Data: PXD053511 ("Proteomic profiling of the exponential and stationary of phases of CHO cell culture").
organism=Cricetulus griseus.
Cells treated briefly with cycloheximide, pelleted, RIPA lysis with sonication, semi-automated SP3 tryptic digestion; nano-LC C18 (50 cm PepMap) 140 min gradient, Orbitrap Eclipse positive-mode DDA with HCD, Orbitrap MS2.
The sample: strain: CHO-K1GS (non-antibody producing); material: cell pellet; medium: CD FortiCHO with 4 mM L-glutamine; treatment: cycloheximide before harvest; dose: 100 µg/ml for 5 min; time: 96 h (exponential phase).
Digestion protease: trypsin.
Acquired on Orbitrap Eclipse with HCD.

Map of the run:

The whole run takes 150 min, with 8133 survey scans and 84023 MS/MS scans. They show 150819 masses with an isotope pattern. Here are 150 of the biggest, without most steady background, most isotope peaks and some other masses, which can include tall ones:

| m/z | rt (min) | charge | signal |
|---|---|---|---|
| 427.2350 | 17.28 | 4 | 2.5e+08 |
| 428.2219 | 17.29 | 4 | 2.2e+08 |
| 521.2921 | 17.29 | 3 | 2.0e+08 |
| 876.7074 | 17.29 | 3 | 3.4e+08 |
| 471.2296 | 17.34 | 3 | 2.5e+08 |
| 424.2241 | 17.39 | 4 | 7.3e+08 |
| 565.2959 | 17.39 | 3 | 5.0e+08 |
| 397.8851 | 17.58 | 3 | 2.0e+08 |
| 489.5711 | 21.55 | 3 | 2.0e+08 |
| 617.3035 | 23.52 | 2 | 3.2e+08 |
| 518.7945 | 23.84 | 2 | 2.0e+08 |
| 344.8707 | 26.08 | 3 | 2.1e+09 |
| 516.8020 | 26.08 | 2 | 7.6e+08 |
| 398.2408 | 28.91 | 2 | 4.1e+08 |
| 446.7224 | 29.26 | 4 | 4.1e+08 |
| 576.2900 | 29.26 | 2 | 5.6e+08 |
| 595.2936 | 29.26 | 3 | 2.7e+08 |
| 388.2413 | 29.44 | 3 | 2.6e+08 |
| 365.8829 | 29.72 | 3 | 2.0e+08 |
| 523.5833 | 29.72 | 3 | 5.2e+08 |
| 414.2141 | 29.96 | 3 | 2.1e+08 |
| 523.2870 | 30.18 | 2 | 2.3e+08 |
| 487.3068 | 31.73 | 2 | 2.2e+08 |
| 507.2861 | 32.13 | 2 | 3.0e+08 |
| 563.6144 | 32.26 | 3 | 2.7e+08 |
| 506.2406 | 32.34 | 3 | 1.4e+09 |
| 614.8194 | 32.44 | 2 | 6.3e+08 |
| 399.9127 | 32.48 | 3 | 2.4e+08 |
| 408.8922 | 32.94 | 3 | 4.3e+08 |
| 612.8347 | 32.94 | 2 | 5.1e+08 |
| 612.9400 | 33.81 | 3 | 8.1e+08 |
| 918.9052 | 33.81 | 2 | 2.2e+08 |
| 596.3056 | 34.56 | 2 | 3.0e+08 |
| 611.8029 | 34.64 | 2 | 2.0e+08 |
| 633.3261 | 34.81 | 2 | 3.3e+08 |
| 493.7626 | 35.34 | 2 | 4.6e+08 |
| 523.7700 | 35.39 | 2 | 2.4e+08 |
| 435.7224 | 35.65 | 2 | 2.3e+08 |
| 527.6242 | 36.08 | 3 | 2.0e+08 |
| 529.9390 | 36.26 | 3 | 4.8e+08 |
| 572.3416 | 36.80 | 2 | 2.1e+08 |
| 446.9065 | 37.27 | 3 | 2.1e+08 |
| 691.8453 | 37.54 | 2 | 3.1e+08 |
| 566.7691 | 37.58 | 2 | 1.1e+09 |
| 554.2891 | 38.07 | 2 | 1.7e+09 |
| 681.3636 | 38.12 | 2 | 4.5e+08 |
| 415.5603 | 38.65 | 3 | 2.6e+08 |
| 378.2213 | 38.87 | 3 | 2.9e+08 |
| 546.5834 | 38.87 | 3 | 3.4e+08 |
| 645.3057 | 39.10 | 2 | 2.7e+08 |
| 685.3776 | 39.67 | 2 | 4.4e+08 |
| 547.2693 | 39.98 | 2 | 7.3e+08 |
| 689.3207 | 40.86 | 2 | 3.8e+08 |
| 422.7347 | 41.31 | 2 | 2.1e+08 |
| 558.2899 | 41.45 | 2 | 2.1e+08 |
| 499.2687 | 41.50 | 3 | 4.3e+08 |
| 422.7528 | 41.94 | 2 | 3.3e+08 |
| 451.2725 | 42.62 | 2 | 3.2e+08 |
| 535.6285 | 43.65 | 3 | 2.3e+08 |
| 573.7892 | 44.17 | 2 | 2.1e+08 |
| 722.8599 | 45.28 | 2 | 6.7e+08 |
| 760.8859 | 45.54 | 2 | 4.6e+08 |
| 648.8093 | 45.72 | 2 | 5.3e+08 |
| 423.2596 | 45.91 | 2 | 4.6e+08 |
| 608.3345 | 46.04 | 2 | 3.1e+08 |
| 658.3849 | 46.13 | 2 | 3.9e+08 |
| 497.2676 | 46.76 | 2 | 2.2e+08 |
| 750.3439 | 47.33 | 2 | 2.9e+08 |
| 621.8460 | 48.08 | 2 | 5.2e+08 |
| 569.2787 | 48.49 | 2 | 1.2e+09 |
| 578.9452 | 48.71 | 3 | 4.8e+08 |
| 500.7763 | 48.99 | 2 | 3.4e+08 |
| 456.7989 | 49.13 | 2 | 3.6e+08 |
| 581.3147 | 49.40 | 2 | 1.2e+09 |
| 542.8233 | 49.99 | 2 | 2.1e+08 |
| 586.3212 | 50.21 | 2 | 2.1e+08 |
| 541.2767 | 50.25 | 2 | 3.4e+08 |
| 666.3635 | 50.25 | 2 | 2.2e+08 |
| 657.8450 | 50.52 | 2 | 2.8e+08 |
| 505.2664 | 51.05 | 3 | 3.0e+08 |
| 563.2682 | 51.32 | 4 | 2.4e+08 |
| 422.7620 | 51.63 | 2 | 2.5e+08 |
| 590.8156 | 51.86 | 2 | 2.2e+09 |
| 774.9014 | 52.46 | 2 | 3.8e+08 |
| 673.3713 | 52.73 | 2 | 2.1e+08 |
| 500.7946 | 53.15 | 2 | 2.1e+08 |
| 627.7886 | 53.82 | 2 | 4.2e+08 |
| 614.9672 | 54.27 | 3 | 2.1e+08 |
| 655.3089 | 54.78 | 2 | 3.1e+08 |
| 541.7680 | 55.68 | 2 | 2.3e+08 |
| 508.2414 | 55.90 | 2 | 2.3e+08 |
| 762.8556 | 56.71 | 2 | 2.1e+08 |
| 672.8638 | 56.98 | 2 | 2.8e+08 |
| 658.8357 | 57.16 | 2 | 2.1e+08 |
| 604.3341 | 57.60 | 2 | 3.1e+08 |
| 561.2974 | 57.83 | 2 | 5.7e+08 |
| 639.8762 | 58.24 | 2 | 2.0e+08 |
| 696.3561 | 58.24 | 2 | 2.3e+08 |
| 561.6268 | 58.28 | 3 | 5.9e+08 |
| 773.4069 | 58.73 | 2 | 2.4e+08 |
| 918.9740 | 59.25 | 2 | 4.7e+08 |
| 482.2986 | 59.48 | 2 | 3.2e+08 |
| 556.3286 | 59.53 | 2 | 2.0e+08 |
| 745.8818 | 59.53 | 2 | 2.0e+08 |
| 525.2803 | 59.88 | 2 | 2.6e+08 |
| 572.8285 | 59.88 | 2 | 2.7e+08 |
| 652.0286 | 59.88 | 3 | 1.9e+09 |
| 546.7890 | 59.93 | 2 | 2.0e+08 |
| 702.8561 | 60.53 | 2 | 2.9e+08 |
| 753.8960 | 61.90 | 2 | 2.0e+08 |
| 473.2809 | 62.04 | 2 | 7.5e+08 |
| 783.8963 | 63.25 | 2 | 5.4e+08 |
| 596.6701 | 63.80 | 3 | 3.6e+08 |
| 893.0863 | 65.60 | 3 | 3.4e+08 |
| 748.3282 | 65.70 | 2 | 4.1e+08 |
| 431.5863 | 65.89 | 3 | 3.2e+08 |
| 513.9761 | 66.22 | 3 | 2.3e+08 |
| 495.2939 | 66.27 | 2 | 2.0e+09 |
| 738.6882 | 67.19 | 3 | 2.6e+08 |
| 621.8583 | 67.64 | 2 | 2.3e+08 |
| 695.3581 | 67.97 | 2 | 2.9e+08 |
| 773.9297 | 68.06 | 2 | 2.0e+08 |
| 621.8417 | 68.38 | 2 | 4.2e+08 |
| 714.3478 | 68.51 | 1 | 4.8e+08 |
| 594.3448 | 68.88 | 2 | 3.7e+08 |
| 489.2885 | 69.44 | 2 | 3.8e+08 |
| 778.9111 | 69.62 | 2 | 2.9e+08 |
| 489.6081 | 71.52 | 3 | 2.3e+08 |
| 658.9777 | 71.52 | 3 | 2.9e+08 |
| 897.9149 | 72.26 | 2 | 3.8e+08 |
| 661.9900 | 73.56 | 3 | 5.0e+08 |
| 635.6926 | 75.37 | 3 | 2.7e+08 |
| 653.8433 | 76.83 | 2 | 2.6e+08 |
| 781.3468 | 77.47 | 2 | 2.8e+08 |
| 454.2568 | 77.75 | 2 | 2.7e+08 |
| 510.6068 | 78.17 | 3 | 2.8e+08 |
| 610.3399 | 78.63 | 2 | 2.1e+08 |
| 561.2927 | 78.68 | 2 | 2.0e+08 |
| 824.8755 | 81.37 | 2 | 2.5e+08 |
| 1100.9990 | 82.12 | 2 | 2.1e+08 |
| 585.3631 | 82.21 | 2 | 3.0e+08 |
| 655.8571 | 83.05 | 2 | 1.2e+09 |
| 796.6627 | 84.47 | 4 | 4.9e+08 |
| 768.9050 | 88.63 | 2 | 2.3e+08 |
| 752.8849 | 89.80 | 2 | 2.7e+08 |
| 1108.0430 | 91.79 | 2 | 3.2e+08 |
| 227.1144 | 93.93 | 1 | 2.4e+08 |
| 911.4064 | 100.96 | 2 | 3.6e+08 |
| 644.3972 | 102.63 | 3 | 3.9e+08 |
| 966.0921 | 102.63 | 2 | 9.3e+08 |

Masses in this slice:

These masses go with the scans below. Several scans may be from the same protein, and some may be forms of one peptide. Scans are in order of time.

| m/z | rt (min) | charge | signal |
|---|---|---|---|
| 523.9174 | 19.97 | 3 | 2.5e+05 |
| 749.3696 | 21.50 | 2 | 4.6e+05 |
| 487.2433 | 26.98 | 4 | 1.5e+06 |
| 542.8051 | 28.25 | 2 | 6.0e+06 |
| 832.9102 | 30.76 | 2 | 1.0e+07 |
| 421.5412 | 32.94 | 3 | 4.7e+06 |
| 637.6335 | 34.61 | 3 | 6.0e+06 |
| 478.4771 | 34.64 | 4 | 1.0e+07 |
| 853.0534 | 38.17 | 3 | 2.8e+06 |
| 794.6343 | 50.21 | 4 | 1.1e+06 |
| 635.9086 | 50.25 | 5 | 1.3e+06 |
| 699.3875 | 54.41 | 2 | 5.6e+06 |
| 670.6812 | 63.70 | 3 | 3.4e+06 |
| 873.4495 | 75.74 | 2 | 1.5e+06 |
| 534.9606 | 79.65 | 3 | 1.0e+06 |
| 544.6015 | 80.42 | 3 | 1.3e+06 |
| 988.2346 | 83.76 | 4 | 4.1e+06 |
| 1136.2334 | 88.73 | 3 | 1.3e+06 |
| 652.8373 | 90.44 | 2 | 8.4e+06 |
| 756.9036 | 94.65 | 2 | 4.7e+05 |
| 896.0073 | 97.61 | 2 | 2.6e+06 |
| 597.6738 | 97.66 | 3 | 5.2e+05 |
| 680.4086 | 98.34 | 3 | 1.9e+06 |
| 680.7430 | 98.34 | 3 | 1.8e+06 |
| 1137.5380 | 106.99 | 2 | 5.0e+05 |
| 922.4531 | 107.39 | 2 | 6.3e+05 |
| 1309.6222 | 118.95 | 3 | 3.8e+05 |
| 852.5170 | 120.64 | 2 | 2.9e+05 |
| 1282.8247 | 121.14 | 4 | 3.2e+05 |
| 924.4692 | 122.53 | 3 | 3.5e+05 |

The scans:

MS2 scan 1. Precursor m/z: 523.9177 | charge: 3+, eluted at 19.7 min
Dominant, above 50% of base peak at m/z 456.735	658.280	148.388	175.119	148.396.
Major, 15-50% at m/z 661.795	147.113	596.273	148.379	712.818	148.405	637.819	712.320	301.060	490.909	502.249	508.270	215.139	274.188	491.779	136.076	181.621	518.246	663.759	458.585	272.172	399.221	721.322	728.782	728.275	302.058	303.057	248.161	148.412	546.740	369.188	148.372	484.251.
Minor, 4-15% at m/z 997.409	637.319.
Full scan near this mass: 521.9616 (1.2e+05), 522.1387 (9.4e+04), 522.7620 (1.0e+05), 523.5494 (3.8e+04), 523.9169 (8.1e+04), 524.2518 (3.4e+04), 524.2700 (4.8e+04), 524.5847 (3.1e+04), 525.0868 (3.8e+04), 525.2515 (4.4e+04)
Assigned peaks: 136.076 imm(Y), 147.113 y1+, 248.161 y2+, 369.188 b3+, 399.221 y6++, 456.735 y7++, 518.246 precursor-NH3+++, 546.740 b9++, 596.273 b10++, 658.280 b6+, 661.795 b11++, 712.320 b12++, 712.818 b12++ isotope
Proposed peptides:
  RPDSSDDRYVMTK: 0.99
Source protein: Zinc finger RNA-binding protein (Zfr, A0A9J7JD48)

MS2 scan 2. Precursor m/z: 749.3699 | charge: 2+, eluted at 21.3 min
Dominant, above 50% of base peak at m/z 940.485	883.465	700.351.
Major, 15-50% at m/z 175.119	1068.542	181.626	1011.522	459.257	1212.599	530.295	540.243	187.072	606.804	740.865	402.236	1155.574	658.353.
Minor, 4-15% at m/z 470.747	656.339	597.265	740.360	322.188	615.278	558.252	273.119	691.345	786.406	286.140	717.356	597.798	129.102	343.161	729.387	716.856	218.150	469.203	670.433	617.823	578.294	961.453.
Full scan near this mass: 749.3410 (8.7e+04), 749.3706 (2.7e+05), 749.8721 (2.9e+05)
Assigned peaks: 129.102 y1-H2O+, 187.072 b2+, 218.150 y2+, 273.119 int. GSGA, 286.140 b3+, 343.161 b4+, 402.236 y4+, 459.257 y5+, 469.203 b6-H2O+, 470.747 y11++, 530.295 y6+, 540.243 b7-H2O+, 558.252 b7+, 578.294 y14++, 597.265 b8-H2O+, 597.798 y15-H2O++, 606.804 y15++, 615.278 b8+, 656.339 y16++, 658.353 y7+, 729.387 y8+, 740.360 precursor-H2O++, 740.865 precursor-H2O++ isotope, 786.406 y9+, 883.465 y10+, 940.485 y11+, 1011.522 y12+, 1068.542 y13+, 1155.574 y14+, 1212.599 y15+
Proposed peptides:
  GEVGSGAGPGAQAGPSAK: 0.99
Source protein: Ubiquitin carboxyl-terminal hydrolase 19 (Usp19, A0A9J7FXB4)

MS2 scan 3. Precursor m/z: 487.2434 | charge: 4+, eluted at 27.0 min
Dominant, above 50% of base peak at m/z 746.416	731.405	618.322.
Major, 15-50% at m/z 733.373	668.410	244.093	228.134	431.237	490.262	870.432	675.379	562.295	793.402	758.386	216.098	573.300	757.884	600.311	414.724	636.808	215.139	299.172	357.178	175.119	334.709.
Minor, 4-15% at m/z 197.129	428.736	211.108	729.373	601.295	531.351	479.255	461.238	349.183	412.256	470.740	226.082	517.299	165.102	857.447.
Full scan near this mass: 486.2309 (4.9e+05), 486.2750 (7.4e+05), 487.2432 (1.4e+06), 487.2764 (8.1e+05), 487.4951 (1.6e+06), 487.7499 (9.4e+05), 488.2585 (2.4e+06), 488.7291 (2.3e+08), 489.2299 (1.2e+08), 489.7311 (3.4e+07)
Assigned peaks: 461.238 y4+, 729.373 y12++, 757.884 y13++, 758.386 y13++ isotope, 793.402 y14++
Proposed peptides:
  ISC(cam)AGPQTYKEHLEGQK: 0.90
Source protein: Zinc finger RNA-binding protein (Zfr, A0A9J7JD48)
Further peaks fit a co-eluting peptide: VQAINVSSR/2 at m/z 487.28, with 175.119 y1+, 228.134 b2+, 299.172 b3+, 349.183 y3+, 412.256 b4+, 562.295 y5+, 675.379 y6+, 746.416 y7+

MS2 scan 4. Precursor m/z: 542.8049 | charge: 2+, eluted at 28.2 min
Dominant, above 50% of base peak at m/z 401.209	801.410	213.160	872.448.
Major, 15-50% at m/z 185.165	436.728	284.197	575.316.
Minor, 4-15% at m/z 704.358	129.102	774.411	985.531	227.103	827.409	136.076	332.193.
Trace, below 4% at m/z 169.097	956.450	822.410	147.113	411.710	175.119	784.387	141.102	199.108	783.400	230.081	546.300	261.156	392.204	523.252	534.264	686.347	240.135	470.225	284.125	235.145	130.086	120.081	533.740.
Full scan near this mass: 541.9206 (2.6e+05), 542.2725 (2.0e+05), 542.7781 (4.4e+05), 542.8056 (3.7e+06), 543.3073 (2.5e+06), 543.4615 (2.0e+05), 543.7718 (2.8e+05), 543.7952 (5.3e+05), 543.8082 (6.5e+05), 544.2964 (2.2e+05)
Assigned peaks: 175.119 y1+, 185.165 a2+, 199.108 int. EP-CO, 213.160 b2+, 227.103 int. EP, 436.728 y7++, 470.225 int. DKEP, 872.448 y7+, 985.531 y8+
Proposed peptides:
  VLLDDKEPR: 0.90
Source protein: a variant or close relative of Leukotriene-B(4) omega-hydroxylase 1-like isoform 1 (H671_5g15146, A0A061I208)

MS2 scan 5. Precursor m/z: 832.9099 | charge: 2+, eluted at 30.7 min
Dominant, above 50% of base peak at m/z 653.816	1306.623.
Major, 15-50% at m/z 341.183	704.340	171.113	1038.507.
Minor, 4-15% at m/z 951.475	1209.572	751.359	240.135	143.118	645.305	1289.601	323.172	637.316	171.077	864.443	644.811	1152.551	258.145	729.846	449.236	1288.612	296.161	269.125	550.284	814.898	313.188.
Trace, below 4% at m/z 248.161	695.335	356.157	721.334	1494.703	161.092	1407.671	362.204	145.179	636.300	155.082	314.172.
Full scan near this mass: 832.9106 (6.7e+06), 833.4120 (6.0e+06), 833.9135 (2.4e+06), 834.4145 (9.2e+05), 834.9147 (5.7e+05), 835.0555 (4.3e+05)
Assigned peaks: 143.118 a2+, 155.082 int. PG, 171.113 b2+, 240.135 b3-H2O+, 248.161 y2+, 258.145 b3+, 269.125 int. PGN, 341.183 b4-H2O+, 356.157 int. PGNS, 362.204 y3+, 449.236 y4+, 550.284 y5+, 637.316 y6+, 644.811 y13-H2O++, 645.305 y13-NH3++, 653.816 y13++, 695.335 y14-H2O++, 704.340 y14++, 751.359 y7+, 864.443 y8+, 951.475 y9+, 1038.507 y10+, 1152.551 y11+, 1209.572 y12+, 1288.612 y13-H2O+, 1289.601 y13-NH3+, 1306.623 y13+, 1407.671 y14+, 1494.703 y15+
Proposed peptides:
  GLSTPGNSSLNSTSNTK: 0.99
Source protein: Zinc finger RNA-binding protein (Zfr, A0A9J7JD48)

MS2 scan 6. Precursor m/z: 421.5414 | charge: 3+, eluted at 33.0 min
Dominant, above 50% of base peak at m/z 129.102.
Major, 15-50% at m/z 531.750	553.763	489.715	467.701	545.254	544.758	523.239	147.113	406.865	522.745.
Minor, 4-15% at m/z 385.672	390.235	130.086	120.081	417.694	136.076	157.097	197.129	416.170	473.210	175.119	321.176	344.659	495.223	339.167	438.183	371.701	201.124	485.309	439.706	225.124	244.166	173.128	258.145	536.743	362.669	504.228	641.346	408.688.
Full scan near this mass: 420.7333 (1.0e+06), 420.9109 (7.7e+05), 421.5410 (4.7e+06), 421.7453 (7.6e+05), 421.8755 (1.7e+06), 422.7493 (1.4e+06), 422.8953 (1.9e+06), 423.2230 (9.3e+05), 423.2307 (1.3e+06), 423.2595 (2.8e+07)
Assigned peaks: no assignments
Proposed peptides: none found

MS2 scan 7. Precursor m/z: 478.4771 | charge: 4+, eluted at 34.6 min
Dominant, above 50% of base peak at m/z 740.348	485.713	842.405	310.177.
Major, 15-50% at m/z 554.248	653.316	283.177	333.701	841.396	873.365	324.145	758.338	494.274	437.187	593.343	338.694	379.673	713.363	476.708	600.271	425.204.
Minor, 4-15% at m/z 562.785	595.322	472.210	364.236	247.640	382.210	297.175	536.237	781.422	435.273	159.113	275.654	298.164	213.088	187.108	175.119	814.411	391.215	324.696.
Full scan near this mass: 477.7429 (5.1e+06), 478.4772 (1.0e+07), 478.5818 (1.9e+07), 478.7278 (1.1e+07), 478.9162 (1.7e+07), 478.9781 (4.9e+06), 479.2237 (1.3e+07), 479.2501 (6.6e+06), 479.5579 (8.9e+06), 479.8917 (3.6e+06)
Assigned peaks: 175.119 y1+, 324.145 y8+++, 364.236 b3+, 379.673 y6++, 435.273 b4+, 437.187 y7++, 472.210 y3+, 476.708 y8-H2O++, 485.713 y8++, 600.271 y4+, 713.363 b6+, 758.338 y6+, 814.411 a7+, 842.405 b7+, 873.365 y7+
Proposed peptides:
  LLHAYDEVPDGTQC(cam)HR: 0.99
Source protein: NADH dehydrogenase [ubiquinone] 1 alpha subcomplex subunit 11 (A0A8C2MZV8)
Further peaks fit a co-eluting peptide: HKLDVTSVEDYK/3 at m/z 478.58, with 310.177 y2+, 425.204 y3+, 494.274 b4+, 554.248 y4+, 593.343 b5+, 653.316 y5+, 740.348 y6+, 781.422 b7+, 841.396 y7+

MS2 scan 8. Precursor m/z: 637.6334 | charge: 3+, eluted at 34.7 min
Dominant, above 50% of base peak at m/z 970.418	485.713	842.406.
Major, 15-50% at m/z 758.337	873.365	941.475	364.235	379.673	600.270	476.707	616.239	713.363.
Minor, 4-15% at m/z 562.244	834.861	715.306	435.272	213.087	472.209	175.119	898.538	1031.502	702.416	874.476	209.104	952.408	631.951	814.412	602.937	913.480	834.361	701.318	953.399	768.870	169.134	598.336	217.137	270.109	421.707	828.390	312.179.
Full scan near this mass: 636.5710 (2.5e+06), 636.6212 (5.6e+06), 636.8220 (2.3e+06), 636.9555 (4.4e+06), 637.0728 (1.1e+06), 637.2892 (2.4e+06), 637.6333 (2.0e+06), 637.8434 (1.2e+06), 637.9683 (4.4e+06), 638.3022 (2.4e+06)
Same neutral mass as scan 7, at another charge and at about the same time. The peaks in common include that scan's b7+, y1+, y3+, y4+, y6+, y6++, y7+ and y8++.
Assigned peaks: 175.119 y1+, 209.104 int. HA, 213.087 int. PD, 270.109 int. PDG, 312.179 y2+, 364.235 b3+, 379.673 y6++, 421.707 b7++, 435.272 b4+, 472.209 y3+, 476.707 y8-H2O++, 485.713 y8++, 562.244 y14+++, 598.336 b5+, 600.270 y4+, 701.318 y5+, 713.363 b6+, 758.337 y6+, 814.412 a7+, 842.406 b7+, 873.365 y7+, 913.480 a8+, 941.475 b8+, 952.408 y8-H2O+, 953.399 y8-NH3+, 970.418 y8+
Proposed peptides:
  LLHAYDEVPDGTQC(cam)HR: 0.99
Source protein: NADH dehydrogenase [ubiquinone] 1 alpha subcomplex subunit 11 (A0A8C2MZV8)

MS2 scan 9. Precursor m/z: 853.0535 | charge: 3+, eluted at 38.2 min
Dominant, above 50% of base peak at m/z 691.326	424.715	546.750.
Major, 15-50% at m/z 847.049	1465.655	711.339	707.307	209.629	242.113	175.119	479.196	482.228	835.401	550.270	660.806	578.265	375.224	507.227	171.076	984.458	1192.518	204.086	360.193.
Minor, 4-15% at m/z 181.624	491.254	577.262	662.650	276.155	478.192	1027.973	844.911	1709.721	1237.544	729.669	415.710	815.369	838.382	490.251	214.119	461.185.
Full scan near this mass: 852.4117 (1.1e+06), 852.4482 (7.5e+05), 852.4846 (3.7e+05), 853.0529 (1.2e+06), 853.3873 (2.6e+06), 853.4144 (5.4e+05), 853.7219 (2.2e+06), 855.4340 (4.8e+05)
Assigned peaks: 171.076 b2+, 175.119 y1+, 209.629 y3++, 214.119 a3+, 242.113 b3+, 360.193 y6++, 415.710 y7-H2O++, 424.715 y7++, 482.228 y8++, 546.750 y9++, 660.806 y11++, 815.369 y22+++, 847.049 precursor-H2O+++, 984.458 y17-NH3++, 1027.973 y18-NH3++, 1237.544 b12+, 1465.655 b14+, 1709.721 b16+
Proposed peptides:
  (ac)-AGAEDSPGRQPELDEDETAESRR: 0.90
Source protein: Plasmanylethanolamine desaturase 1 (LOC100760484, A0A8C2LQK6)

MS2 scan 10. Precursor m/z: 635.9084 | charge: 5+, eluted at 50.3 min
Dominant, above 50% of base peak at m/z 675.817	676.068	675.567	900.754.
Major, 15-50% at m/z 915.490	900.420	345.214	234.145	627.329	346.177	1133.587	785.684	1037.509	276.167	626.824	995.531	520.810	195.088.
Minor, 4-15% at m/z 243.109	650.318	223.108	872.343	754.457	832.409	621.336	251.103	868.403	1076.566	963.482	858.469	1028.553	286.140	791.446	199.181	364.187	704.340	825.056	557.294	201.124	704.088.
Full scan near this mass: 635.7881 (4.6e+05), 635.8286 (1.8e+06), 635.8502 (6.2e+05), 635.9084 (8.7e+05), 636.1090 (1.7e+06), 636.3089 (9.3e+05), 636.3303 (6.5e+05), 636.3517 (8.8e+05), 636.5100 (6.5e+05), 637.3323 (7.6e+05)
Assigned peaks: 223.108 a2+, 251.103 b2+, 345.214 y3+, 346.177 b3-H2O+, 364.187 b3+, 557.294 y5+, 825.056 y21+++, 832.409 b7+, 900.420 y23+++, 900.754 y23+++ isotope
Proposed peptides:
  YSLIPEEEEEEKEEAKEEGIEKPDPTK: 0.90
Source protein: Zinc finger CCHC domain-containing protein 17 (Zcchc17, A0A8C2MB07)

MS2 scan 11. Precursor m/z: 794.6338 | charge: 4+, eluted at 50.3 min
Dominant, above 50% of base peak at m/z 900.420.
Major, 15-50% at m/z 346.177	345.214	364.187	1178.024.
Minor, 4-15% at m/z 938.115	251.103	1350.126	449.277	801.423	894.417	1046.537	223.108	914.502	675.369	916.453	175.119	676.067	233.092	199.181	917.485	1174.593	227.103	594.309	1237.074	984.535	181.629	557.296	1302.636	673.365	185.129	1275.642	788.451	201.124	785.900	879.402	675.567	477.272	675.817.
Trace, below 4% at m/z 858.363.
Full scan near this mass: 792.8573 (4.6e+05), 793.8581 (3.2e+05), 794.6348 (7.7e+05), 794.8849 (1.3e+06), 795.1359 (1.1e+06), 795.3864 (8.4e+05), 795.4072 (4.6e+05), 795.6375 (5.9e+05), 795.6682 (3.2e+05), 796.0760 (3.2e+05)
Same neutral mass as scan 10, at another charge and at about the same time. Shared peaks include scan 10's b2+, b3+, y3+, y5+ and y23+++.
Assigned peaks: 201.124 int. SL, 223.108 a2+, 227.103 int. PE, 233.092 b2-H2O+, 251.103 b2+, 345.214 y3+, 346.177 b3-H2O+, 364.187 b3+, 449.277 a4+, 477.272 b4+, 557.296 y5+, 785.900 y14++, 900.420 y23+++, 938.115 y24+++, 984.535 y9+, 1237.074 y21++, 1350.126 y23++
Proposed peptides:
  YSLIPEEEEEEKEEAKEEGIEKPDPTK: 0.90
Source protein: Zinc finger CCHC domain-containing protein 17 (Zcchc17, A0A8C2MB07)

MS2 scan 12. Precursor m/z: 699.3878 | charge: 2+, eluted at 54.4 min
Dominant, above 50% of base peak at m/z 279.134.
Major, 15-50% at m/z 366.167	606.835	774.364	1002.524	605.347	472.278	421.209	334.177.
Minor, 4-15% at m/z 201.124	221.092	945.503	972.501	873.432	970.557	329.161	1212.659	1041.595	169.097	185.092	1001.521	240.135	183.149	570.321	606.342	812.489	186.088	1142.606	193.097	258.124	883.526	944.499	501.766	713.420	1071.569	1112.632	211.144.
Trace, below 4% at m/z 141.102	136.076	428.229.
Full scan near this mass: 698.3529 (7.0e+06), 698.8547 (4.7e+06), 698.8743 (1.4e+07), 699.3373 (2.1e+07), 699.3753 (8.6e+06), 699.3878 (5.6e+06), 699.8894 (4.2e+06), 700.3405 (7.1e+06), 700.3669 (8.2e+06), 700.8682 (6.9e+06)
Assigned peaks: 472.278 y4+, 605.347 y12++, 713.420 y6+, 812.489 y7+, 883.526 y8+, 970.557 y9+, 1041.595 y10+, 1112.632 y11+
Proposed peptides:
  STPAASAVQIPEVK: 0.99
Source protein: Zinc finger RNA-binding protein (Zfr, A0A9J7JD48)

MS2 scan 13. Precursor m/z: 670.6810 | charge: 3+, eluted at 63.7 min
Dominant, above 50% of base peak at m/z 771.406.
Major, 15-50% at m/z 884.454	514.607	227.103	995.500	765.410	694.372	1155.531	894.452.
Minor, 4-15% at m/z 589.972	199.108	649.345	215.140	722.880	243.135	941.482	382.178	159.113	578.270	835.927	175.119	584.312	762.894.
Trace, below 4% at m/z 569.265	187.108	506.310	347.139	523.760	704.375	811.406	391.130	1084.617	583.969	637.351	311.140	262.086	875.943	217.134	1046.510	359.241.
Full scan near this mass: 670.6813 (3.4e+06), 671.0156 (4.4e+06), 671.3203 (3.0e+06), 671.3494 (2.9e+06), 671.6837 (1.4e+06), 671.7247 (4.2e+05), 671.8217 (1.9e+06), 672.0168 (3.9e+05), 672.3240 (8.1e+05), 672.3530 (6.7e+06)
Assigned peaks: 175.119 y1+, 199.108 int. EP-CO, 215.140 a2+, 227.103 int. EP, 243.135 b2+, 584.312 y6+, 589.972 y16+++, 649.345 y12++, 722.880 y13++, 762.894 y14-NH3++, 771.406 y14++, 835.927 y15++, 875.943 y16-NH3++, 884.454 y16++
Proposed peptides:
  IEPEPFGNC(cam)LLRPGSPAR: 0.90
Source protein: Glutathione synthetase (Gss, G3HAP7)

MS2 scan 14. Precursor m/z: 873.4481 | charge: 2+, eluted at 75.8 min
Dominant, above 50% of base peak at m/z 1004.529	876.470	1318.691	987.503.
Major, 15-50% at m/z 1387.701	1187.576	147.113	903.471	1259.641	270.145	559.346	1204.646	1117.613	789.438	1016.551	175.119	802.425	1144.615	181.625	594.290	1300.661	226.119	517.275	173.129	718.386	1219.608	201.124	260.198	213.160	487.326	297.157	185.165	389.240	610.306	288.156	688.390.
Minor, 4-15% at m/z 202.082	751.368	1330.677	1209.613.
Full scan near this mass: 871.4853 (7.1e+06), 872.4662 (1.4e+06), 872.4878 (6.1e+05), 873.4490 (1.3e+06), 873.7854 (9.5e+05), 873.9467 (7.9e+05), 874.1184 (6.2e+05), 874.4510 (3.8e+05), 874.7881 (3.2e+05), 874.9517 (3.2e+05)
Assigned peaks: 147.113 y1+, 201.124 y2-NH3+, 270.145 b3-H2O+, 288.156 b3+, 517.275 y5+, 802.425 y7+, 903.471 y8+, 1016.551 y9+, 1144.615 y11+, 1259.641 y12+, 1330.677 y13+, 1387.701 y14+
Proposed peptides:
  SSLAGADGALTWVNNAAK: 0.99
Source protein: DNA topoisomerase 2 (Top2b, A0A098KXG8)

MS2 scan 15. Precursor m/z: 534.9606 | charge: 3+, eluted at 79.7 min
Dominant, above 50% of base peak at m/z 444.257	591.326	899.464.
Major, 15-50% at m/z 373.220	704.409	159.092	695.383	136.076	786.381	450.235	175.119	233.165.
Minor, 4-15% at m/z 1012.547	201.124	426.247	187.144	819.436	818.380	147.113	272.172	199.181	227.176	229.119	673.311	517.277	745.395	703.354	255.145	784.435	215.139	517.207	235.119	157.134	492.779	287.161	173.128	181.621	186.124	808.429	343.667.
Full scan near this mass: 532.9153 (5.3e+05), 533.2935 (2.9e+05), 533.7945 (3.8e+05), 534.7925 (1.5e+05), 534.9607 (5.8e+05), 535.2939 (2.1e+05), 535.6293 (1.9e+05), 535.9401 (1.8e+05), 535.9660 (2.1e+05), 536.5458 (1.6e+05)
Assigned peaks: 159.092 imm(W), 175.119 y1+, 186.124 int. GK, 201.124 int. DL-CO, 229.119 int. DL, 255.145 y2-NH3+, 272.172 y2+, 287.161 y5-H2O++, 373.220 y3+, 426.247 y4-H2O+, 444.257 y4+, 450.235 b8++, 591.326 y5+, 704.409 y6+, 745.395 y13++, 784.435 b7+, 819.436 y7+, 899.464 b8+, 1012.547 b9+
Proposed peptides:
  IGKLEGWDLFATPR: 0.99
Source protein: NADH dehydrogenase [ubiquinone] 1 alpha subcomplex subunit 11 (A0A8C2MZV8)

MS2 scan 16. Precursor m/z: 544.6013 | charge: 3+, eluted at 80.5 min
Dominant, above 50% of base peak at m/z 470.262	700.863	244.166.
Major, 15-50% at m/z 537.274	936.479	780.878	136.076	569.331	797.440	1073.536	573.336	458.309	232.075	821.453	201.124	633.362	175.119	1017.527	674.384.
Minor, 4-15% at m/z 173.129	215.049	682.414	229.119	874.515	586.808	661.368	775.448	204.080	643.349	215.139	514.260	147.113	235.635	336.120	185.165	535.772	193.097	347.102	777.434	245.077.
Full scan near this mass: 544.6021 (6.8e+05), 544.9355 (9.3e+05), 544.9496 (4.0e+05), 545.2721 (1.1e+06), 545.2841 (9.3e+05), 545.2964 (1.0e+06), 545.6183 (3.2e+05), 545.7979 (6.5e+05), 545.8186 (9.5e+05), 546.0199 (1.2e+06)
Assigned peaks: 175.119 y1+, 201.124 int. DL-CO, 204.080 a2+, 229.119 int. DL, 232.075 b2+, 347.102 b3+, 458.309 y4+, 537.274 y9++, 573.336 y5+, 586.808 y10++, 643.349 y11++, 674.384 y6+, 700.863 y12++, 780.878 y13++, 821.453 y7+, 936.479 y8+, 1073.536 y9+
Proposed peptides:
  AC(cam)DLVHDFTDAVIR: 0.99
Source protein: Leukotriene-B(4) omega-hydroxylase 1-like isoform 1 (H671_5g15146, A0A061I208)
Further peaks fit a co-eluting peptide: GMNTLVGYDLVPEPK/3 at m/z 544.95, with 147.113 y1+, 244.166 y2+, 470.262 y4+, 569.331 y5+, 682.414 y6+, 797.440 y7+, 1017.527 y9+

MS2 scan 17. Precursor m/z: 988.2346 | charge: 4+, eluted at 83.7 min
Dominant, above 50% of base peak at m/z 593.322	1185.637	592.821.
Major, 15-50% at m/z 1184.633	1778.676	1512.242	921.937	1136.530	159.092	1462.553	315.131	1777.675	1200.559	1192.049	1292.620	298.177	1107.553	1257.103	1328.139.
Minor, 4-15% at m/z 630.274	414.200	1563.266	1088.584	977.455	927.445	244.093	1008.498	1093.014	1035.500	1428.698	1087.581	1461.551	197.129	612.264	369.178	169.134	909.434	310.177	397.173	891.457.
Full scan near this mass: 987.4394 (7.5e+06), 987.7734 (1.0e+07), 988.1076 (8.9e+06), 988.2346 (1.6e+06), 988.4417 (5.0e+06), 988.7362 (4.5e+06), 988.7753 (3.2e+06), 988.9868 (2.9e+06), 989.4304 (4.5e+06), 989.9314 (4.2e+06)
Assigned peaks: 169.134 int. PV-CO, 197.129 int. PV, 244.093 b2+, 298.177 int. PVT, 315.131 b3+, 397.173 b4-NH3+, 414.200 b4+, 612.264 b6-H2O+, 630.274 b6+, 909.434 b9-H2O+, 921.937 y16++, 927.445 b9+, 977.455 y17-NH3++, 1008.498 y28+++, 1035.500 y18++, 1093.014 y19++, 1107.553 y31+++, 1136.530 y20++, 1192.049 y21-NH3++, 1200.559 y21++, 1257.103 y22++, 1292.620 y23++, 1328.139 y24++, 1512.242 y28++
Proposed peptides:
  QDAVSEPVTPASLAALQSDVQPVGHDYVEEVRNDEGK: 0.90
Source protein: Zinc finger RNA-binding protein (Zfr, A0A9J7JD48)
Further peaks fit a co-eluting peptide: KPEDWDEEMDGEWEPPVIQNPEYK/3 at m/z 987.44, with 310.177 y2+, 891.457 y7+, 1087.581 y9+, 1184.633 y10+, 1461.551 b12+

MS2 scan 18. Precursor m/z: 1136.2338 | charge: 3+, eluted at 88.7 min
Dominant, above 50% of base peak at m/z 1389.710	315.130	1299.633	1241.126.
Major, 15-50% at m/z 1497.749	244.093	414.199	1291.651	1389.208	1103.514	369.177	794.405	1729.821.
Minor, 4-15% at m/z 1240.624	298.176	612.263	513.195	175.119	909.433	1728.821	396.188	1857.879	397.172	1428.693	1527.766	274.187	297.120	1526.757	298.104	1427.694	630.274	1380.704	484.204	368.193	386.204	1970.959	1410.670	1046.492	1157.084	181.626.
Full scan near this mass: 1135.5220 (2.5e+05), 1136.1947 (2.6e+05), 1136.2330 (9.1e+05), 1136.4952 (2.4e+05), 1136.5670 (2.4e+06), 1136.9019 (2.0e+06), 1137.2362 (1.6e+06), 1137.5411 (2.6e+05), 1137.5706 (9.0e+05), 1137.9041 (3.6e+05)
Relative to scan 17, the neutral mass is about 543.23 Da lighter. Recurring here: scan 17's b2+, b3+, b4+ and b6+. Shifted by that mass, divided by the ion's charge: that scan's y28++ to 1240.624 (y23++ here).
Assigned peaks: 175.119 y1+, 244.093 b2+, 274.187 y2+, 297.120 b3-H2O+, 298.104 b3-NH3+, 298.176 int. PVT, 315.130 b3+, 386.204 y3-NH3+, 396.188 b4-H2O+, 397.172 b4-NH3+, 414.199 b4+, 484.204 b5-NH3+, 612.263 b6-H2O+, 630.274 b6+, 794.405 y6+, 909.433 y7+, 1046.492 y8+, 1103.514 y9+, 1240.624 y23++, 1241.126 b25-NH3++, 1299.633 y11+, 1380.704 y26-NH3++, 1389.208 y26++, 1410.670 y12-NH3+, 1427.694 y12+, 1428.693 y12+ isotope, 1526.757 y13+, 1527.766 y13+ isotope, 1728.821 y15+, 1729.821 y15+ isotope
Proposed peptides:
  QDAVSEPVTPASLAALQSDVQPVGHDYVEEVR: 0.90
Source protein: Zinc finger RNA-binding protein (Zfr, A0A9J7JD48)

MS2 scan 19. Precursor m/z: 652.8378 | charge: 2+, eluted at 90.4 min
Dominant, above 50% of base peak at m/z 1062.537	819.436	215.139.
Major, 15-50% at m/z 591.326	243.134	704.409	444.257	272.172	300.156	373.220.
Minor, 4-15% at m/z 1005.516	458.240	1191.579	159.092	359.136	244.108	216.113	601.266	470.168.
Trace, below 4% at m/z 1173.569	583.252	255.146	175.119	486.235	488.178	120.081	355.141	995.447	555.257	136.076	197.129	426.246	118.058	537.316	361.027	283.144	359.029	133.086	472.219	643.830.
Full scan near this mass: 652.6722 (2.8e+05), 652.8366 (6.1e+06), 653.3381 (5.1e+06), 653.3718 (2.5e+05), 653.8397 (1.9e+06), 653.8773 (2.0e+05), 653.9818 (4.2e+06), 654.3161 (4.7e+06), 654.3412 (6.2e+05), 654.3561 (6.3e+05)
Relative to scan 15, the neutral mass is about 298.20 Da lighter. Shared peaks include scan 15's y1+, y2+, y3+, y4+, y5+, y6+ and y7+. Shifted by that mass: that scan's b7+ to 486.235 (b4+ here), b8+ to 601.266 (b5+ here).
Assigned peaks: 120.081 imm(F), 159.092 imm(W), 175.119 y1+, 215.139 a2+, 216.113 int. GW-CO, 243.134 b2+, 244.108 int. GW, 255.146 y2-NH3+, 272.172 y2+, 300.156 b3+, 359.136 int. GWD, 373.220 y3+, 426.246 y4-H2O+, 444.257 y4+, 458.240 a4+, 472.219 int. GWDL, 486.235 b4+, 488.178 int. EGWD, 583.252 b5-H2O+, 591.326 y5+, 601.266 b5+, 643.830 precursor-H2O++, 704.409 y6+, 819.436 y7+, 1005.516 y8+, 1062.537 y9+, 1173.569 y10-H2O+, 1191.579 y10+
Proposed peptides:
  LEGWDLFATPR: 0.99
Source protein: NADH dehydrogenase [ubiquinone] 1 alpha subcomplex subunit 11 (A0A8C2MZV8)

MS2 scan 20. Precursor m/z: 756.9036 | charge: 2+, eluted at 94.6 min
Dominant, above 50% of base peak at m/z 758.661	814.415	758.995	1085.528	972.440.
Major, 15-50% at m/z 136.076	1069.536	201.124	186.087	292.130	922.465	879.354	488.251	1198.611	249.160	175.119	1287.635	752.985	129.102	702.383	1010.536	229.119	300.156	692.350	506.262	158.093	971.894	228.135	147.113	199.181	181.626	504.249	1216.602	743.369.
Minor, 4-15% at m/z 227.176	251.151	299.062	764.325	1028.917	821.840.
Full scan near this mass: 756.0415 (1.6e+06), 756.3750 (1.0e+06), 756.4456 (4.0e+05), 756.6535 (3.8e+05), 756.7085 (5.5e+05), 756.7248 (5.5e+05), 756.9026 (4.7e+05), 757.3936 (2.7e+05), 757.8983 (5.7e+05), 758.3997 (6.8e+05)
Assigned peaks: no assignments
Proposed peptides: not identified

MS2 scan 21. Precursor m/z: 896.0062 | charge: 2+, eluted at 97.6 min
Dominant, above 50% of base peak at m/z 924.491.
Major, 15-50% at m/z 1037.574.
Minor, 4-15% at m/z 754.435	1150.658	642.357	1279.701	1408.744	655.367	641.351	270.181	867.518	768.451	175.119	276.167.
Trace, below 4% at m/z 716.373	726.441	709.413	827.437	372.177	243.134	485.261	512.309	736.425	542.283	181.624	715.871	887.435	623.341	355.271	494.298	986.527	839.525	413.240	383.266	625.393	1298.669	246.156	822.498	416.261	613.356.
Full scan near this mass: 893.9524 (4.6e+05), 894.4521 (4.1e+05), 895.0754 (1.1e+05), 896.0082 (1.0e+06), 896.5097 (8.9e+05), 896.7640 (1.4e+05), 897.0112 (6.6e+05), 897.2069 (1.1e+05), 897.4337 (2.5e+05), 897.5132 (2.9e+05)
Assigned peaks: 175.119 y1+, 243.134 int. LE, 246.156 y2+, 270.181 b3+, 355.271 a4+, 372.177 int. LEE, 383.266 b4+, 413.240 int. GLLE, 416.261 y4+, 485.261 int. LLEE, 494.298 b5-H2O+, 512.309 b5+, 613.356 a6+, 623.341 b6-H2O+, 641.351 b6+, 642.357 y6+, 726.441 a7+, 736.425 b7-H2O+, 754.435 b7+, 827.437 y8+, 839.525 a8+, 867.518 b8+, 924.491 y9+, 1037.574 y10+, 1150.658 y11+, 1279.701 y12+, 1408.744 y13+
Proposed peptides:
  VGLLEELLPGQPEAVAR: 0.99
Source protein: Glutathione synthetase (Gss, G3HAP7)

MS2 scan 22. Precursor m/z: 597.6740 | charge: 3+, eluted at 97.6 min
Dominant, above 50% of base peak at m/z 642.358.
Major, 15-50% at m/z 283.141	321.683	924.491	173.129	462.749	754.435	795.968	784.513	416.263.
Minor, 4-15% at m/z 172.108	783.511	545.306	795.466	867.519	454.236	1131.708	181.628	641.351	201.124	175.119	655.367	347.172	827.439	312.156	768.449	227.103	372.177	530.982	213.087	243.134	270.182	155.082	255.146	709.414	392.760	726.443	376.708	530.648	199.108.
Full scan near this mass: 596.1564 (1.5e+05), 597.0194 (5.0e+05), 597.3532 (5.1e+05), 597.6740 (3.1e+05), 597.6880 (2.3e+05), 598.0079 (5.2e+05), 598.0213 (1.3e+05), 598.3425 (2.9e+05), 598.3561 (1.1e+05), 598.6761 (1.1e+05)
Same neutral mass as scan 21, at another charge and at about the same time. The peaks in common include that scan's b6+, b7+, b8+, y1+, y4+, y6+, y8+ and y9+.
Assigned peaks: 155.082 int. PG, 175.119 y1+, 199.108 int. PE-CO, 227.103 int. PE, 243.134 int. LE, 270.182 b3+, 283.141 int. PGQ, 321.683 y6++, 372.177 int. LEE, 376.708 y7-H2O++, 416.263 y4+, 454.236 y9-NH3++, 462.749 y9++, 545.306 y5+, 641.351 b6+, 642.358 y6+, 726.443 a7+, 754.435 b7+, 827.439 y8+, 867.519 b8+, 924.491 y9+
Proposed peptides:
  VGLLEELLPGQPEAVAR: 0.99
Source protein: Glutathione synthetase (Gss, G3HAP7)

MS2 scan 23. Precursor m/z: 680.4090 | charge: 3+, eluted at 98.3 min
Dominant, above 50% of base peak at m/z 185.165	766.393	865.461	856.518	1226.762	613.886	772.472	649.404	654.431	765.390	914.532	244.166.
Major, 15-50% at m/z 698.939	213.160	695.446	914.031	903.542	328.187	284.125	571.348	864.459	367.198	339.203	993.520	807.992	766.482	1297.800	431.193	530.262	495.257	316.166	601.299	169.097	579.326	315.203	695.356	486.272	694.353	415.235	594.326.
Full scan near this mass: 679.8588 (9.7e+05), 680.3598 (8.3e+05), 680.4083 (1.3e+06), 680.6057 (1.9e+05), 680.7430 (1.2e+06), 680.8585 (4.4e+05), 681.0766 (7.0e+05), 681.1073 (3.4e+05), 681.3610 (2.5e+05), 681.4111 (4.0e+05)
Assigned peaks: 169.097 int. PA, 185.165 a2+, 213.160 b2+, 244.166 y2+, 284.125 int. DPA, 315.203 y3+, 316.166 int. PAF, 328.187 b3+, 415.235 int. PAFV, 431.193 int. DPAF, 486.272 int. PAFVA, 571.348 y17+++, 613.886 y12++, 649.404 y13++, 695.446 y7+, 698.939 y14++, 766.482 y8+, 772.472 y15++, 807.992 y16++, 856.518 y17++, 903.542 y9+, 914.031 y18++, 914.532 y18++ isotope, 1226.762 y12+, 1297.800 y13+
Proposed peptides:
  LVDPAFVAPLLHAPALVAPK: 0.99
Source protein: Leukotriene-B(4) omega-hydroxylase 1-like isoform 1 (H671_5g15146, A0A061I208)

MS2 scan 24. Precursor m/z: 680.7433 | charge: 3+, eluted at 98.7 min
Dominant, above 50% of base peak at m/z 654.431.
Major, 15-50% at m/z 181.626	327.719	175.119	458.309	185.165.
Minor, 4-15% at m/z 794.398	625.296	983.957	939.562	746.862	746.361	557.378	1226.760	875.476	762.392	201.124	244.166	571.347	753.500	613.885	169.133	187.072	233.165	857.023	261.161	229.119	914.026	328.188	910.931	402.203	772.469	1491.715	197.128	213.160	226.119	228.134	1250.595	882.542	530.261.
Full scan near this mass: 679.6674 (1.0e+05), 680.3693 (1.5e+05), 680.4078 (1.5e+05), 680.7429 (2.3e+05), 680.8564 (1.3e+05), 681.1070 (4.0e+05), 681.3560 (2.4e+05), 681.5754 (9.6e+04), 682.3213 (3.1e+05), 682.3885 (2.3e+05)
Assigned peaks: 185.165 a2+, 213.160 b2+, 244.166 y2+, 328.188 b3+, 571.347 y17+++, 613.885 y12++, 772.469 y15++, 914.026 y18++, 1226.760 y12+
Proposed peptides:
  LVDPAFVAPLLHAPALVAPK selected as M+1: 0.70
Source protein: Leukotriene-B(4) omega-hydroxylase 1-like isoform 1 (H671_5g15146, A0A061I208), if the peptide is right

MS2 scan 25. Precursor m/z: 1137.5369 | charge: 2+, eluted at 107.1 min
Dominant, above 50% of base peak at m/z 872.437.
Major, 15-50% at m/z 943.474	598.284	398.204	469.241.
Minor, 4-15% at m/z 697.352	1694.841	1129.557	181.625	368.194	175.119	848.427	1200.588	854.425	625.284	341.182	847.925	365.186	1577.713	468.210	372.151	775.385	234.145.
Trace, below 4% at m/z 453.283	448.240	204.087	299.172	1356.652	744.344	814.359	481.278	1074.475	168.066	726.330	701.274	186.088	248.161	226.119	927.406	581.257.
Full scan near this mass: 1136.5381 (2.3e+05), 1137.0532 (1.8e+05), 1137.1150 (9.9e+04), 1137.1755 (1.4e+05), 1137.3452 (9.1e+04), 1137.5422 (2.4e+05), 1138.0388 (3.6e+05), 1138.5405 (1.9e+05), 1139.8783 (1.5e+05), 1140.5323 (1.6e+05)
Assigned peaks: 248.161 y2+, 341.182 b3+, 372.151 int. NGAE, 398.204 b4+, 448.240 y4+, 469.241 b5+, 581.257 b6-NH3+, 598.284 b6+, 625.284 int. PPTEAE, 697.352 b7+, 775.385 y7+, 854.425 y8-H2O+, 872.437 y8+, 927.406 b9+, 943.474 y9+, 1074.475 b10+, 1129.557 y10+, 1200.588 y11+, 1577.713 y14+
Proposed peptides:
  (ac)-ALNGAEVDDFAWAPPTEAETK: 0.99
Source protein: Protein ZNRD2 (Znrd2, G3IGT5)

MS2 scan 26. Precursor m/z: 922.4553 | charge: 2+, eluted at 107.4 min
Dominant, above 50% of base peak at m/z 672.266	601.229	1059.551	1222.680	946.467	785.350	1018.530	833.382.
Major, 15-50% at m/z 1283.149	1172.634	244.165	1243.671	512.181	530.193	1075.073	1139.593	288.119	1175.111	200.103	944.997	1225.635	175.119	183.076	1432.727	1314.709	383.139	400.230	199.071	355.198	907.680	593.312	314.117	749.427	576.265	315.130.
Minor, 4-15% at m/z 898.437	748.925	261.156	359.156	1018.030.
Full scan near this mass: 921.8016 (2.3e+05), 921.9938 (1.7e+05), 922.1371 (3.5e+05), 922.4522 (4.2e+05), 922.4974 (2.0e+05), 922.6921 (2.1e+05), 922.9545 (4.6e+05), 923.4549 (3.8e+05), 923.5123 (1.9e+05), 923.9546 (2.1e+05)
Assigned peaks: 244.165 y2+, 288.119 int. SEA, 314.117 b3+, 355.198 y3-H2O+, 359.156 int. SEAA, 383.139 b4-H2O+, 512.181 b5-H2O+, 530.193 b5+, 601.229 b6+, 672.266 b7+, 785.350 b8+, 833.382 y7+, 898.437 b9+, 946.467 y8+, 1059.551 y9+, 1172.634 y10+, 1243.671 y11+, 1314.709 y12+
Proposed peptides:
  C(pyrocam)AVSEAAIILNSC(cam)VEPK: 0.70
Source protein: Zinc finger RNA-binding protein (Zfr, A0A9J7JD48), if the peptide is right

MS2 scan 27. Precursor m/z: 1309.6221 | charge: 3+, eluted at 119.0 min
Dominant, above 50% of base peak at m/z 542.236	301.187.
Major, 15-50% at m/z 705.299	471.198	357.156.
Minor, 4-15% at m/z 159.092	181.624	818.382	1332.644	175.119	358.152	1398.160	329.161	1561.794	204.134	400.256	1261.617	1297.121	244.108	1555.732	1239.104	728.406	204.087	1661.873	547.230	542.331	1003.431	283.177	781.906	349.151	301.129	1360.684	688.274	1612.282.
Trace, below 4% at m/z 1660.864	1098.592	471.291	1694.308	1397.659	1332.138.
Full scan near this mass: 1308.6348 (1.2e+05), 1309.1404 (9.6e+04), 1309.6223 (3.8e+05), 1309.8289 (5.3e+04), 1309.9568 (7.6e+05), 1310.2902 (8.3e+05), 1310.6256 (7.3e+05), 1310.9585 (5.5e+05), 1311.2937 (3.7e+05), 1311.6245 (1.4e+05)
Assigned peaks: 159.092 imm(W), 204.134 y2+, 244.108 int. GW, 283.177 y3-H2O+, 301.129 int. WN, 301.187 y3+, 329.161 a3+, 349.151 int. NAY, 357.156 b3+, 358.152 int. GWN, 400.256 y4+, 471.198 b4+, 471.291 y5+, 542.236 b5+, 542.331 y6+, 688.274 b6-NH3+, 705.299 b6+, 728.406 y7+, 818.382 b7+, 1098.592 y11+, 1239.104 y24++, 1332.138 y26++, 1332.644 y26++ isotope, 1397.659 y27++, 1398.160 y27++ isotope, 1561.794 y15+, 1660.864 y16+, 1661.873 y16+ isotope
Proposed peptides:
  (ac)-AGWNAYIDSLMADGTC(cam)QDAAIVGYKDSPSVWAAVPGK: 0.90
Source protein: Profilin (Pfn1, A0A3L7GNI5)

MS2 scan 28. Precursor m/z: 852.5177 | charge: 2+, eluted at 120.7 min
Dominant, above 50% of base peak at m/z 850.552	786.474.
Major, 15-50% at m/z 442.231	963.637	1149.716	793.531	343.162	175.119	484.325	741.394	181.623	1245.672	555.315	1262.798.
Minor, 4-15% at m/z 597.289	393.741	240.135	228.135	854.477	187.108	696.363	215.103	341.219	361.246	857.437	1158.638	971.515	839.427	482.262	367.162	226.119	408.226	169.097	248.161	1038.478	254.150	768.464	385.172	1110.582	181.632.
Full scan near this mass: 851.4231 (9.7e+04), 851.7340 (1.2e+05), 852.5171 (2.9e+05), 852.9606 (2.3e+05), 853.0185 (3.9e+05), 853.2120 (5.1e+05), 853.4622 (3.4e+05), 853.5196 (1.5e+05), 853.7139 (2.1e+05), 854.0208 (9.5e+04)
Assigned peaks: 175.119 y1+, 187.108 a2+, 215.103 b2+, 228.135 int. VQ, 254.150 int. GPV, 341.219 int. QVL, 343.162 b3+, 442.231 b4+, 484.325 y4+, 555.315 b5+, 741.394 b6+, 793.531 y7+, 850.552 y8+, 854.477 b7+, 963.637 y9+, 1149.716 y10+, 1262.798 y11+
Proposed peptides:
  DVQVLWLGPVIPVLR: 0.99
Source protein: Leukotriene-B(4) omega-hydroxylase 1-like isoform 1 (H671_5g15146, A0A061I208)
Further peaks fit a co-eluting peptide: EATTLANGVLASLNLPAAIEDVSGDTVPQSILTK/4 at m/z 852.96, with 248.161 y2+, 361.246 y3+, 786.474 y7+, 857.437 b9+, 1158.638 y11+, 1245.672 y12+

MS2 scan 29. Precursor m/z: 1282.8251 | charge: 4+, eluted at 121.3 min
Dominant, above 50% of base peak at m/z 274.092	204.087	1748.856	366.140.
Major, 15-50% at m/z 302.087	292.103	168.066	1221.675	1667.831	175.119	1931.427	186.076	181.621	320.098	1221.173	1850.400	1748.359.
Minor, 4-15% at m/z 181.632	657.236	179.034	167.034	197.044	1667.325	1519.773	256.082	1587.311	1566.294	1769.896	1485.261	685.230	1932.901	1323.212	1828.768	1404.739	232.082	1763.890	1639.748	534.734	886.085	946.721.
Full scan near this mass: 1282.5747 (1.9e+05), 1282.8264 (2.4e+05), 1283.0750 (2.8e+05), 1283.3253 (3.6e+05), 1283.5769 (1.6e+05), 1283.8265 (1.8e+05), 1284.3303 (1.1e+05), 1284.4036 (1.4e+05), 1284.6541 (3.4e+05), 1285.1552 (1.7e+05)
Assigned peaks: no assignments
Proposed peptides: unassigned

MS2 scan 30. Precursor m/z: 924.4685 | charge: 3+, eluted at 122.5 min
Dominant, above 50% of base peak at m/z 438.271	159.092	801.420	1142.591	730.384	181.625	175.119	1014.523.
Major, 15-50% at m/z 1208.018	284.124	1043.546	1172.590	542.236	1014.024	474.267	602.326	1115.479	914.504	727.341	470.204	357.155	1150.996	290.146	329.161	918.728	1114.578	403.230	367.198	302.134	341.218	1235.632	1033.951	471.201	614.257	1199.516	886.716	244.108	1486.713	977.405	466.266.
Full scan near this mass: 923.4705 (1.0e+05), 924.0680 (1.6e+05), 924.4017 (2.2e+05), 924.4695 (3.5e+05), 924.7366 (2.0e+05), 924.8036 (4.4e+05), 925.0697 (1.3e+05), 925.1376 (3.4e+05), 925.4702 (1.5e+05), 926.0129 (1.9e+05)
Assigned peaks: 159.092 imm(W), 175.119 y1+, 244.108 int. WG, 284.124 b3-H2O+, 290.146 y2+, 302.134 b3+, 403.230 y3+, 470.204 b4-H2O+, 474.267 y4+, 602.326 y5+, 614.257 b6-H2O+, 727.341 b7-H2O+, 730.384 y6+, 801.420 y7+, 914.504 y8+, 1014.024 y17++, 1014.523 y17++ isotope, 1043.546 y9+, 1142.591 y20++, 1172.590 y10+, 1235.632 y21++, 1486.713 b13+
Proposed peptides:
  (ac)-ATSWGSILQDEKQLEELAQQAIDR: 0.99
Source protein: Glutathione synthetase (Gss, G3HAP7)

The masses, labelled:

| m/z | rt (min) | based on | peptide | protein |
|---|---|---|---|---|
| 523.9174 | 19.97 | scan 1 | RPDSSDDRYVMTK | Zfr |
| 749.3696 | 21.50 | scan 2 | GEVGSGAGPGAQAGPSAK | Usp19 |
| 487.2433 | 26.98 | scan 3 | ISC(cam)AGPQTYKEHLEGQK | Zfr |
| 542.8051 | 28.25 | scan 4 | VLLDDKEPR | a variant or close relative of Leukotriene-B(4) omega-hydroxylase 1-like isoform 1 (A0A061I208) |
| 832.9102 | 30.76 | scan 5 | GLSTPGNSSLNSTSNTK | Zfr |
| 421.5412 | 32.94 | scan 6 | unknown | - |
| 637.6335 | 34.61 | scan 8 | LLHAYDEVPDGTQC(cam)HR | NADH dehydrogenase [ubiquinone] 1 alpha subcomplex subunit 11 (A0A8C2MZV8) |
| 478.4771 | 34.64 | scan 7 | LLHAYDEVPDGTQC(cam)HR | NADH dehydrogenase [ubiquinone] 1 alpha subcomplex subunit 11 (A0A8C2MZV8) |
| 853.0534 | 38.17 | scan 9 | (ac)-AGAEDSPGRQPELDEDETAESRR | Plasmanylethanolamine desaturase 1 (A0A8C2LQK6) |
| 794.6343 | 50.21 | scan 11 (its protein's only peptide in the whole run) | YSLIPEEEEEEKEEAKEEGIEKPDPTK | Zcchc17 (rests on one peptide) |
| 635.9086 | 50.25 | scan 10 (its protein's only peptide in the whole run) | YSLIPEEEEEEKEEAKEEGIEKPDPTK | Zcchc17 (rests on one peptide) |
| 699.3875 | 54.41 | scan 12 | STPAASAVQIPEVK | Zfr |
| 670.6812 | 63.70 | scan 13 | IEPEPFGNC(cam)LLRPGSPAR | Gss |
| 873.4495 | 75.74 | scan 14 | SSLAGADGALTWVNNAAK | Top2b |
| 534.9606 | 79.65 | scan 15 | IGKLEGWDLFATPR | NADH dehydrogenase [ubiquinone] 1 alpha subcomplex subunit 11 (A0A8C2MZV8) |
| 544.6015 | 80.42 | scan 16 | AC(cam)DLVHDFTDAVIR | Leukotriene-B(4) omega-hydroxylase 1-like isoform 1 (A0A061I208) |
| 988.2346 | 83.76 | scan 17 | QDAVSEPVTPASLAALQSDVQPVGHDYVEEVRNDEGK | Zfr |
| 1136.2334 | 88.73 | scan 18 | QDAVSEPVTPASLAALQSDVQPVGHDYVEEVR | Zfr |
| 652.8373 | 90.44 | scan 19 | LEGWDLFATPR | NADH dehydrogenase [ubiquinone] 1 alpha subcomplex subunit 11 (A0A8C2MZV8) |
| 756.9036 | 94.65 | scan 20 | unknown | - |
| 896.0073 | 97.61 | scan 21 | VGLLEELLPGQPEAVAR | Gss |
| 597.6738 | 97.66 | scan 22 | VGLLEELLPGQPEAVAR | Gss |
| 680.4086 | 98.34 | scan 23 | LVDPAFVAPLLHAPALVAPK | Leukotriene-B(4) omega-hydroxylase 1-like isoform 1 (A0A061I208) |
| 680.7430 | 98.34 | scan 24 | LVDPAFVAPLLHAPALVAPK selected as M+1 (uncertain) | Leukotriene-B(4) omega-hydroxylase 1-like isoform 1 (A0A061I208), if the peptide is right |
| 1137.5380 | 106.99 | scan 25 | (ac)-ALNGAEVDDFAWAPPTEAETK | Znrd2 |
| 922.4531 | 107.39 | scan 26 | C(pyrocam)AVSEAAIILNSC(cam)VEPK (uncertain) | Zfr, if the peptide is right |
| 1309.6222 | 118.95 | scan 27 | (ac)-AGWNAYIDSLMADGTC(cam)QDAAIVGYKDSPSVWAAVPGK | Pfn1 |
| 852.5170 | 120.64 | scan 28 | DVQVLWLGPVIPVLR | Leukotriene-B(4) omega-hydroxylase 1-like isoform 1 (A0A061I208) |
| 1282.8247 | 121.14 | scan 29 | unknown | - |
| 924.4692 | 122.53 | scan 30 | (ac)-ATSWGSILQDEKQLEELAQQAIDR | Gss |

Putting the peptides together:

- Scans 1, 3, 5, 12, 17 and 18: 6 peptides of Zinc finger RNA-binding protein (Zfr, A0A9J7JD48). These scans cover residues 346-362, 476-492, 536-586 and 726-738 of its 1082 residues. Scan 26 may belong here too.
- Scans 4, 16, 23 and 28: 4 peptides of Leukotriene-B(4) omega-hydroxylase 1-like isoform 1 (H671_5g15146, A0A061I208) or of its close relatives. Scan 24 may belong here too.
- Scans 7, 8, 15 and 19: 3 peptides of NADH dehydrogenase [ubiquinone] 1 alpha subcomplex subunit 11 (A0A8C2MZV8). These scans cover residues 7-22 and 129-142 of its 143 residues.
- Scans 13, 21, 22 and 30: 3 peptides of Glutathione synthetase (Gss, G3HAP7). These scans cover residues 2-25, 314-330 and 401-418 of its 474 residues.